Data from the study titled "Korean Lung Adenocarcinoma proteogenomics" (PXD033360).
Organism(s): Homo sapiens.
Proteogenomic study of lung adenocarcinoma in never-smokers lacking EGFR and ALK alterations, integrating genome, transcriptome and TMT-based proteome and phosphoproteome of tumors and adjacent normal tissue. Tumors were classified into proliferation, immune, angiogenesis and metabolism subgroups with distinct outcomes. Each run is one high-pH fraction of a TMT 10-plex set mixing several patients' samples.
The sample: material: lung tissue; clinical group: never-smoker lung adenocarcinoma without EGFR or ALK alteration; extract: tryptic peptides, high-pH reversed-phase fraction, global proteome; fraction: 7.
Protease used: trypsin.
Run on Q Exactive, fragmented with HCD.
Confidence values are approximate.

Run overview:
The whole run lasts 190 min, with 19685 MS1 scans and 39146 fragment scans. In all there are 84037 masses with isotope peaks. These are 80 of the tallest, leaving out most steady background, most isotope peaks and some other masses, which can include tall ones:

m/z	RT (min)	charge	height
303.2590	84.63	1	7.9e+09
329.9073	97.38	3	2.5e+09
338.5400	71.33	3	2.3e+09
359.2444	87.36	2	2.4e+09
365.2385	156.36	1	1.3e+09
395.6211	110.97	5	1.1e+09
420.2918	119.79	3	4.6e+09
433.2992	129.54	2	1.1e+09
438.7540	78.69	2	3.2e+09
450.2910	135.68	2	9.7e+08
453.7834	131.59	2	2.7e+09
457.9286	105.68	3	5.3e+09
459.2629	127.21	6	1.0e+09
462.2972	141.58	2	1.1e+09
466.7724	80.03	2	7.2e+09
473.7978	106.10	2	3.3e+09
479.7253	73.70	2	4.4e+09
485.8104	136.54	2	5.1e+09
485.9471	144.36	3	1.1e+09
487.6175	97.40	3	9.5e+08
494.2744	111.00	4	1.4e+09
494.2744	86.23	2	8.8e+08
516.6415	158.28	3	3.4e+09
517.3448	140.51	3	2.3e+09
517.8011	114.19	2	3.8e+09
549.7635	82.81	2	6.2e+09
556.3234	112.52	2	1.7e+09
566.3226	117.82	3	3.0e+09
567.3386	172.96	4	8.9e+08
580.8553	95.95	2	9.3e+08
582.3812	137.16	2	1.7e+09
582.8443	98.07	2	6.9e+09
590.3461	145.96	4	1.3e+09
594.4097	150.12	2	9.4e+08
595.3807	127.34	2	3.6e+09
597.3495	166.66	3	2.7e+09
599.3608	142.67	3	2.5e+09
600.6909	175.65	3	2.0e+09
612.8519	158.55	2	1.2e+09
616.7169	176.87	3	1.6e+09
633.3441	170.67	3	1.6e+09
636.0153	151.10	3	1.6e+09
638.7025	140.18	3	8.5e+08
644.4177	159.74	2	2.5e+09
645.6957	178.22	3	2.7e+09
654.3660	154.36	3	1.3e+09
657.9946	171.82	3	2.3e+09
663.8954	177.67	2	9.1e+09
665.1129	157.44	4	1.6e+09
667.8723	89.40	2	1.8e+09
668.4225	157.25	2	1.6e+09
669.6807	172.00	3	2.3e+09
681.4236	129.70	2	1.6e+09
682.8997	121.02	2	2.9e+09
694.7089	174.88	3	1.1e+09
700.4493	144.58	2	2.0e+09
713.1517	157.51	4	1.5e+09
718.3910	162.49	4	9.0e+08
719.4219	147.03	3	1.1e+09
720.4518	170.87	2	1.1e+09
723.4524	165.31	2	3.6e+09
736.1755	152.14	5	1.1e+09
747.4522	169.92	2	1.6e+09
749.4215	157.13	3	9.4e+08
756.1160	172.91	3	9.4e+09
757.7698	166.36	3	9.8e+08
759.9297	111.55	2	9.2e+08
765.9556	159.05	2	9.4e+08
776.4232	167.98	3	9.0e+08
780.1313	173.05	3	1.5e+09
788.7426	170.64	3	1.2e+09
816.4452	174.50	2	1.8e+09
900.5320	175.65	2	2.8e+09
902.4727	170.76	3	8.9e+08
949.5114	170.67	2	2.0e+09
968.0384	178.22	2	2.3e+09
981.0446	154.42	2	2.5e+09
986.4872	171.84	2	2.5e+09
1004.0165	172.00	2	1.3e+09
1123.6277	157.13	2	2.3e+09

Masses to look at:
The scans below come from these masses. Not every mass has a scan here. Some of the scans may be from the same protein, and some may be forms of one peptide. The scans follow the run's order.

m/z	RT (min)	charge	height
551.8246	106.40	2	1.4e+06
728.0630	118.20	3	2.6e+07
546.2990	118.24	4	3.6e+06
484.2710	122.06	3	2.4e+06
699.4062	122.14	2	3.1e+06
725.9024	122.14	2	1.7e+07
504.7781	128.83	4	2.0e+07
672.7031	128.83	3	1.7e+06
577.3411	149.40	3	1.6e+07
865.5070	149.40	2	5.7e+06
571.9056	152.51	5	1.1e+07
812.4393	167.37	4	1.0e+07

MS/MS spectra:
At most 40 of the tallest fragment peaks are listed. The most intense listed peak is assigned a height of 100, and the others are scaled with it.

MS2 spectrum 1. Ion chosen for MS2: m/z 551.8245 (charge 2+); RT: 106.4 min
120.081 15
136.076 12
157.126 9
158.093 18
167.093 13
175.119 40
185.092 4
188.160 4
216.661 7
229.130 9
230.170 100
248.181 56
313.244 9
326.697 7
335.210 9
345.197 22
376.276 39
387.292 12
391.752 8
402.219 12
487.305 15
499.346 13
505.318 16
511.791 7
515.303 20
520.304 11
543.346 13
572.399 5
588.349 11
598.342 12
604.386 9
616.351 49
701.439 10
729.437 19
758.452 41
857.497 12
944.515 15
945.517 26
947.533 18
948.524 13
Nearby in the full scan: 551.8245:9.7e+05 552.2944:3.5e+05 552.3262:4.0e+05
Sequences that fit:
1. (tmt)-DGITIQAR	99%
Source protein: Spectrin alpha chain, non-erythrocytic 1 (SPTAN1, Q13813)
Labelled peaks:
120.081 15 ?
136.076 12 ?
157.126 9 ?
158.093 18 y1-17
167.093 13 ?
175.119 40 y1
185.092 4 ?
188.160 4 ?
216.661 7 ?
229.130 9 y2-17
230.170 100 intact tag
248.181 56 ?
313.244 9 ?
326.697 7 ?
335.210 9 ?
345.197 22 b1
376.276 39 ?
387.292 12 ?
391.752 8 ?
402.219 12 b2
487.305 15 y4
499.346 13 ?
505.318 16 ?
511.791 7 ?
515.303 20 b3
520.304 11 ?
543.346 13 ?
572.399 5 ?
588.349 11 y5
598.342 12 b4-18
604.386 9 ?
616.351 49 b4
701.439 10 y6
729.437 19 b5
758.452 41 y7
857.497 12 b6
944.515 15 ?
945.517 26 ?
947.533 18 ?
948.524 13 ?

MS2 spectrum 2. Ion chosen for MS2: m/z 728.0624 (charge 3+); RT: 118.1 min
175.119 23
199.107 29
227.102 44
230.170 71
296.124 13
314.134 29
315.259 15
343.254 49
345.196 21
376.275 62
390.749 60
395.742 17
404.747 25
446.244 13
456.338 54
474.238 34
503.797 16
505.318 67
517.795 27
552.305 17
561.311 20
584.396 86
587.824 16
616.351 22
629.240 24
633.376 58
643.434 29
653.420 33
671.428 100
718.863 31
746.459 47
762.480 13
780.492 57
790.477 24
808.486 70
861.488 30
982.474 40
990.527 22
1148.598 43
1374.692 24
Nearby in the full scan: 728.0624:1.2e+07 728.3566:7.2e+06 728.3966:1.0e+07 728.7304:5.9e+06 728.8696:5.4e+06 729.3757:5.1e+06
Sequences that fit:
1. (tmt)-LIQSHPESAEDLQEK(tmt)	99%
Source protein: Spectrin alpha chain, non-erythrocytic 1 (SPTAN1, Q13813)
Labelled peaks:
175.119 23 ?
199.107 29 int PE-28
227.102 44 int PE
230.170 71 intact tag
296.124 13 int PES-18
314.134 29 int PES
315.259 15 a1
343.254 49 b1
345.196 21 ?
376.275 62 y1
390.749 60 ?
395.742 17 b5-18^2
404.747 25 b5^2
446.244 13 ?
456.338 54 b2
474.238 34 ?
503.797 16 ?
505.318 67 y2
517.795 27 b7^2
552.305 17 b8-18^2
561.311 20 b8^2
584.396 86 b3
587.824 16 b9-18^2
616.351 22 y3-17
629.240 24 int PESAED
633.376 58 y3
643.434 29 a4
653.420 33 b4-18
671.428 100 b4
718.863 31 b11^2
746.459 47 y4
762.480 13 ?
780.492 57 a5
790.477 24 b5-18
808.486 70 b5
861.488 30 y5
982.474 40 ?
990.527 22 y6
1148.598 43 y8
1374.692 24 y10

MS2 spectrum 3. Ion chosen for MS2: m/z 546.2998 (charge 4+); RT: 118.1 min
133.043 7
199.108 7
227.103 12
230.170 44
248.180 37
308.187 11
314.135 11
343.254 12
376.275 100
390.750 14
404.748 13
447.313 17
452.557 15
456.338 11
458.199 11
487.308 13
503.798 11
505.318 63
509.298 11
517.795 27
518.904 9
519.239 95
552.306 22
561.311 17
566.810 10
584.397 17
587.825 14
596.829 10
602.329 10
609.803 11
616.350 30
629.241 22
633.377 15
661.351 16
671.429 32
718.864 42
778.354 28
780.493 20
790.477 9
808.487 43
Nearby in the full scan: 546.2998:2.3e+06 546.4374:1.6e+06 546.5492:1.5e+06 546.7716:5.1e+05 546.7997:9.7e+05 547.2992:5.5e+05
Same neutral mass as scan 2, in a different charge state and at about the same time. The peaks in common include scan 2's b5, b5^2, b7^2, b8^2, b11^2, y1, y2 and y3.
Sequences that fit:
1. (tmt)-LIQSHPESAEDLQEK(tmt)	99%
Source protein: Spectrin alpha chain, non-erythrocytic 1 (SPTAN1, Q13813)
Labelled peaks:
133.043 7 ?
199.108 7 int PE-28
227.103 12 int PE
230.170 44 intact tag
248.180 37 ?
308.187 11 y3-18^2
314.135 11 int PES
343.254 12 b1
376.275 100 y1
390.750 14 ?
404.748 13 b5^2
447.313 17 ?
452.557 15 ?
456.338 11 b2
458.199 11 ?
487.308 13 y2-18
503.798 11 ?
505.318 63 y2
509.298 11 ?
517.795 27 b7^2
518.904 9 ?
519.239 95 ?
552.306 22 b8-18^2
561.311 17 b8^2
566.810 10 ?
584.397 17 b3
587.825 14 b9-18^2
596.829 10 b9^2
602.329 10 ?
609.803 11 ?
616.350 30 y3-17
629.241 22 int PESAED
633.377 15 y3
661.351 16 b10^2
671.429 32 b4
718.864 42 b11^2
778.354 28 ?
780.493 20 a5
790.477 9 b5-18
808.487 43 b5

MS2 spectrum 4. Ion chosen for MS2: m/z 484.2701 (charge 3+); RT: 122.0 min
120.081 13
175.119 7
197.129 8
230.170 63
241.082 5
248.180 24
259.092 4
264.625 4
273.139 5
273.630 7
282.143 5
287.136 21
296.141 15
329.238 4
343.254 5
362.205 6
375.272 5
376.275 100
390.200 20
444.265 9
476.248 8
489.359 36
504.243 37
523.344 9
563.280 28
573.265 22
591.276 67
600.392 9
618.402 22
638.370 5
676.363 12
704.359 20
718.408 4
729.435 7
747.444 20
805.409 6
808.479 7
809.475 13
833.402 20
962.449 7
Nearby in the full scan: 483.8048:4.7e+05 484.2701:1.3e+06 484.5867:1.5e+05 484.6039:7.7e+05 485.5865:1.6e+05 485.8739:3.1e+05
Sequences that fit:
1. (tmt)-C(cam)NSLEEIK(tmt)	99%
Source protein: Spectrin alpha chain, non-erythrocytic 1 (SPTAN1, Q13813)
Labelled peaks:
120.081 13 ?
175.119 7 ?
197.129 8 ?
230.170 63 intact tag
241.082 5 int EE-18
248.180 24 ?
259.092 4 int EE
264.625 4 ?
273.139 5 ?
273.630 7 ?
282.143 5 ?
287.136 21 ?
296.141 15 ?
329.238 4 ?
343.254 5 ?
362.205 6 a1
375.272 5 ?
376.275 100 y1
390.200 20 b1
444.265 9 ?
476.248 8 a2
489.359 36 y2
504.243 37 b2
523.344 9 ?
563.280 28 a3
573.265 22 b3-18
591.276 67 b3
600.392 9 y3-18
618.402 22 y3
638.370 5 ?
676.363 12 a4
704.359 20 b4
718.408 4 ?
729.435 7 y4-18
747.444 20 y4
805.409 6 a5
808.479 7 ?
809.475 13 ?
833.402 20 b5
962.449 7 b6

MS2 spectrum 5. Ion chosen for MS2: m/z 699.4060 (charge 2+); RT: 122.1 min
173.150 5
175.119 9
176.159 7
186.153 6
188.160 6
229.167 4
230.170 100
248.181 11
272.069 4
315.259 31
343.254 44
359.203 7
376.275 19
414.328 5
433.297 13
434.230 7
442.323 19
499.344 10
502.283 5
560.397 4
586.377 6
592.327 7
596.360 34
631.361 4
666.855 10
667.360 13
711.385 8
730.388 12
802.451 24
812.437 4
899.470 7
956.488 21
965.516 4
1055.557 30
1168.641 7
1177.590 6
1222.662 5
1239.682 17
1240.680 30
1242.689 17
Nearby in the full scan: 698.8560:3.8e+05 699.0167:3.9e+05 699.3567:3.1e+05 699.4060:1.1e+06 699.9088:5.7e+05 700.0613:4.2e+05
Sequences that fit:
1. (tmt)-IVGSTDYGK(tmt)	99%
Source protein: Spectrin alpha chain, non-erythrocytic 1 (SPTAN1, Q13813)
Labelled peaks:
173.150 5 ?
175.119 9 ?
176.159 7 ?
186.153 6 ?
188.160 6 ?
229.167 4 ?
230.170 100 intact tag
248.181 11 ?
272.069 4 ?
315.259 31 a1
343.254 44 b1
359.203 7 ?
376.275 19 y1
414.328 5 a2
433.297 13 y2
434.230 7 ?
442.323 19 b2
499.344 10 b3
502.283 5 ?
560.397 4 ?
586.377 6 b4
592.327 7 ?
596.360 34 y3
631.361 4 ?
666.855 10 ?
667.360 13 ?
711.385 8 y4
730.388 12 ?
802.451 24 b6
812.437 4 y5
899.470 7 y6
956.488 21 y7
965.516 4 b7
1055.557 30 y8
1168.641 7 ?
1177.590 6 ?
1222.662 5 ?
1239.682 17 ?
1240.680 30 ?
1242.689 17 ?

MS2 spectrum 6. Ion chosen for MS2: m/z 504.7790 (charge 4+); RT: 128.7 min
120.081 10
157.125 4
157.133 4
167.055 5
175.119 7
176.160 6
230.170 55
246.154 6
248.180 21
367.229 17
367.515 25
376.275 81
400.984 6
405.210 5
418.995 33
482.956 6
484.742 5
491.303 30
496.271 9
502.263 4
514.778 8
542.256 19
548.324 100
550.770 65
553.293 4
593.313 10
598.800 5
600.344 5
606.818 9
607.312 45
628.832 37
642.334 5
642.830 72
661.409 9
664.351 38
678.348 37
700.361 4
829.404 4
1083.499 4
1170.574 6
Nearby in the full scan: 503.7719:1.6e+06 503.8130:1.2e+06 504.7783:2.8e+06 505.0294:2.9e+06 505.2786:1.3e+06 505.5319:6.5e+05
Sequences that fit:
1. (tmt)-HEGFERDLAALGDK(tmt)	99%
Source protein: Spectrin alpha chain, non-erythrocytic 1 (SPTAN1, Q13813)
Labelled peaks:
120.081 10 F immonium
157.125 4 ?
157.133 4 ?
167.055 5 ?
175.119 7 ?
176.160 6 ?
230.170 55 intact tag
246.154 6 y2^2
248.180 21 ?
367.229 17 b1
367.515 25 b7^3
376.275 81 y1
400.984 6 ?
405.210 5 b8^3
418.995 33 ?
482.956 6 ?
484.742 5 b6-17^2
491.303 30 y2
496.271 9 b2
502.263 4 ?
514.778 8 ?
542.256 19 b7-17^2
548.324 100 y3
550.770 65 b7^2
553.293 4 b3
593.313 10 ?
598.800 5 b8-17^2
600.344 5 ?
606.818 9 ?
607.312 45 b8^2
628.832 37 ?
642.334 5 ?
642.830 72 b9^2
661.409 9 y4
664.351 38 ?
678.348 37 b10^2
700.361 4 b4
829.404 4 b5
1083.499 4 b7-17
1170.574 6 ?

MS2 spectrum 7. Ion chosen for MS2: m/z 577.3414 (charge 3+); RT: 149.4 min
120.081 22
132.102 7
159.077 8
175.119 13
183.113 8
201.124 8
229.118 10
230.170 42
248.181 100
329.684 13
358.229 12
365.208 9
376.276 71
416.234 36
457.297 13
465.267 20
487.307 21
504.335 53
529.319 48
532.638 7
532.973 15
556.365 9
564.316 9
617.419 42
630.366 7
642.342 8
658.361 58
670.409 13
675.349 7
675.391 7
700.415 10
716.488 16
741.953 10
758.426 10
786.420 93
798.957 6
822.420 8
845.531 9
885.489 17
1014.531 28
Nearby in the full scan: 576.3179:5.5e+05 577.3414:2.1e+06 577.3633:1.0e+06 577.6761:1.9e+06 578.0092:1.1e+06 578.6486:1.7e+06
Sequences that fit:
1. (tmt)-ADLEQVEVLQK(tmt)	99%
Source protein: Spectrin alpha chain, non-erythrocytic 1 (SPTAN1, Q13813)
Labelled peaks:
120.081 22 ?
132.102 7 ?
159.077 8 ?
175.119 13 ?
183.113 8 ?
201.124 8 int DL-28
229.118 10 int DL
230.170 42 intact tag
248.181 100 ?
329.684 13 ?
358.229 12 ?
365.208 9 ?
376.276 71 y1
416.234 36 b2
457.297 13 ?
465.267 20 ?
487.307 21 y2-17
504.335 53 y2
529.319 48 b3
532.638 7 ?
532.973 15 ?
556.365 9 ?
564.316 9 ?
617.419 42 y3
630.366 7 a4
642.342 8 ?
658.361 58 b4
670.409 13 ?
675.349 7 ?
675.391 7 ?
700.415 10 ?
716.488 16 y4
741.953 10 ?
758.426 10 a5
786.420 93 b5
798.957 6 ?
822.420 8 ?
845.531 9 y5
885.489 17 b6
1014.531 28 b7

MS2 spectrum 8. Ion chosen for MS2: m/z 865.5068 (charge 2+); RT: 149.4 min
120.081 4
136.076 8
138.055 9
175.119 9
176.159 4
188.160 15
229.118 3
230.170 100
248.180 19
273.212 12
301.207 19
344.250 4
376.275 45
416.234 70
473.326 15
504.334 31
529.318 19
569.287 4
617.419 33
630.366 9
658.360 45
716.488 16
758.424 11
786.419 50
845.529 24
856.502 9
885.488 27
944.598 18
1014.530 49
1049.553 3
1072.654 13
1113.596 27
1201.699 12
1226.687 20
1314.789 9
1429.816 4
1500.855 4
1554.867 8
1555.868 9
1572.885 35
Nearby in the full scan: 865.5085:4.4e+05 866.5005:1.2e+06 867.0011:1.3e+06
The same neutral mass as scan 7, in a different charge state and at about the same time. Recurring here: scan 7's b5, b6, b7, y1, y2, y3, y4 and y5.
Sequences that fit:
1. (tmt)-ADLEQVEVLQK(tmt)	99%
Source protein: Spectrin alpha chain, non-erythrocytic 1 (SPTAN1, Q13813)
Labelled peaks:
120.081 4 ?
136.076 8 ?
138.055 9 ?
175.119 9 ?
176.159 4 ?
188.160 15 ?
229.118 3 int DL
230.170 100 intact tag
248.180 19 ?
273.212 12 a1
301.207 19 b1
344.250 4 ?
376.275 45 y1
416.234 70 b2
473.326 15 ?
504.334 31 y2
529.318 19 b3
569.287 4 ?
617.419 33 y3
630.366 9 a4
658.360 45 b4
716.488 16 y4
758.424 11 a5
786.419 50 b5
845.529 24 y5
856.502 9 prec-18^2
885.488 27 b6
944.598 18 y6
1014.530 49 b7
1049.553 3 ?
1072.654 13 y7
1113.596 27 b8
1201.699 12 y8
1226.687 20 b9
1314.789 9 y9
1429.816 4 y10
1500.855 4 ?
1554.867 8 ?
1555.868 9 ?
1572.885 35 ?

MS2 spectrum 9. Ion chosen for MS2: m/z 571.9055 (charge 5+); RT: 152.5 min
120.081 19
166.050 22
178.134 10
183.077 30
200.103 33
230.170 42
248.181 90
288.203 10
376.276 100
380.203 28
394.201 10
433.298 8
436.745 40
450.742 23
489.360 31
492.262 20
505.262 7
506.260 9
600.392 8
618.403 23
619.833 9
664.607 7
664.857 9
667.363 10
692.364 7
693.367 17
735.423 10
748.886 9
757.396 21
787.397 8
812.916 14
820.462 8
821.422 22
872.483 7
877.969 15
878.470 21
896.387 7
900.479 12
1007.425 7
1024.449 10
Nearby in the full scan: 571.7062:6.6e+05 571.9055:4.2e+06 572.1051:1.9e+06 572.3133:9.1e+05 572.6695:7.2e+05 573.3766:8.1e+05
Sequences that fit:
1. (tmt)-AQLADSFHLQQFFRDSDELK(tmt) selected as M+2	90%
Source protein: Spectrin alpha chain, non-erythrocytic 1 (SPTAN1, Q13813)
Labelled peaks:
120.081 19 F immonium
166.050 22 ?
178.134 10 ?
183.077 30 ?
200.103 33 ?
230.170 42 intact tag
248.181 90 ?
288.203 10 ?
376.276 100 y1
380.203 28 ?
394.201 10 ?
433.298 8 ?
436.745 40 ?
450.742 23 ?
489.360 31 y2
492.262 20 ?
505.262 7 y10^3
506.260 9 ?
600.392 8 y3-18
618.403 23 y3
619.833 9 y8^2
664.607 7 ?
664.857 9 ?
667.363 10 ?
692.364 7 ?
693.367 17 y9^2
735.423 10 ?
748.886 9 y10-17^2
757.396 21 y10^2
787.397 8 ?
812.916 14 y11-17^2
820.462 8 y5
821.422 22 y11^2
872.483 7 ?
877.969 15 y12^2
878.470 21 y12^2 iso1
896.387 7 ?
900.479 12 ?
1007.425 7 ?
1024.449 10 ?

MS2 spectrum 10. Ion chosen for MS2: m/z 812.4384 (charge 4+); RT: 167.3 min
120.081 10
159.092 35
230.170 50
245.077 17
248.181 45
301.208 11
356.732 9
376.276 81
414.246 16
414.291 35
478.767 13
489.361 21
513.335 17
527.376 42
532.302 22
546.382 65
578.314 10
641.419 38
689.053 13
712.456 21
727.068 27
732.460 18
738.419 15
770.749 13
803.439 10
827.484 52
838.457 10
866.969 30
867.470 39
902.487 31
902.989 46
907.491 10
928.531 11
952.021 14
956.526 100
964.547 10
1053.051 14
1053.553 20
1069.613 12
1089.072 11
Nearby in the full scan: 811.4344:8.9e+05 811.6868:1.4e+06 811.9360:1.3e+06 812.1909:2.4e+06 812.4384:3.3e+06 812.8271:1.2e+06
Sequences that fit:
1. (tmt)-ALINADELASDVAGAEALLDRHQEHK(tmt) selected as M+2	99%
Source protein: Spectrin alpha chain, non-erythrocytic 1 (SPTAN1, Q13813)
Labelled peaks:
120.081 10 ?
159.092 35 ?
230.170 50 intact tag
245.077 17 int DE
248.181 45 ?
301.208 11 b1
356.732 9 ?
376.276 81 y1
414.246 16 ?
414.291 35 b2
478.767 13 ?
489.361 21 ?
513.335 17 y2
527.376 42 b3
532.302 22 y6^2
546.382 65 ?
578.314 10 y13^3
641.419 38 b4
689.053 13 ?
712.456 21 b5
727.068 27 ?
732.460 18 ?
738.419 15 y10^2
770.749 13 ?
803.439 10 ?
827.484 52 b6
838.457 10 y12^2
866.969 30 y13^2
867.470 39 y13^2 iso1
902.487 31 y14^2
902.989 46 y14^2 iso1
907.491 10 y5
928.531 11 a7
952.021 14 y15^2
956.526 100 b7
964.547 10 ?
1053.051 14 y17^2
1053.553 20 y17^2 iso1
1069.613 12 b8
1089.072 11 ?

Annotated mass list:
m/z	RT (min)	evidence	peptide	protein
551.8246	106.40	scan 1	(tmt)-DGITIQAR	SPTAN1
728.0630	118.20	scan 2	(tmt)-LIQSHPESAEDLQEK(tmt)	SPTAN1
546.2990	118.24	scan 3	(tmt)-LIQSHPESAEDLQEK(tmt)	SPTAN1
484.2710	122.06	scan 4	(tmt)-C(cam)NSLEEIK(tmt)	SPTAN1
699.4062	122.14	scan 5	(tmt)-IVGSTDYGK(tmt)	SPTAN1
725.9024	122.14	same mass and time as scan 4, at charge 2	(tmt)-C(cam)NSLEEIK(tmt)	SPTAN1
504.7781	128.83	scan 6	(tmt)-HEGFERDLAALGDK(tmt)	SPTAN1
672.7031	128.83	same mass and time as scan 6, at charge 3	(tmt)-HEGFERDLAALGDK(tmt)	SPTAN1
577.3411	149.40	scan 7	(tmt)-ADLEQVEVLQK(tmt)	SPTAN1
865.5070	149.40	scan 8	(tmt)-ADLEQVEVLQK(tmt)	SPTAN1
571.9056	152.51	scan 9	(tmt)-AQLADSFHLQQFFRDSDELK(tmt) selected as M+2	SPTAN1
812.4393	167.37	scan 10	(tmt)-ALINADELASDVAGAEALLDRHQEHK(tmt) selected as M+2	SPTAN1

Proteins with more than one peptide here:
- Scans 1, 2, 3, 4, 5, 6, 7, 8, 9 and 10: 8 peptides of Spectrin alpha chain, non-erythrocytic 1 (SPTAN1, Q13813). These scans cover residues 382-407, 567-586, 735-742, 912-920, 1121-1131, 1275-1288, 1299-1313 and 2120-2127 of its 2472 residues.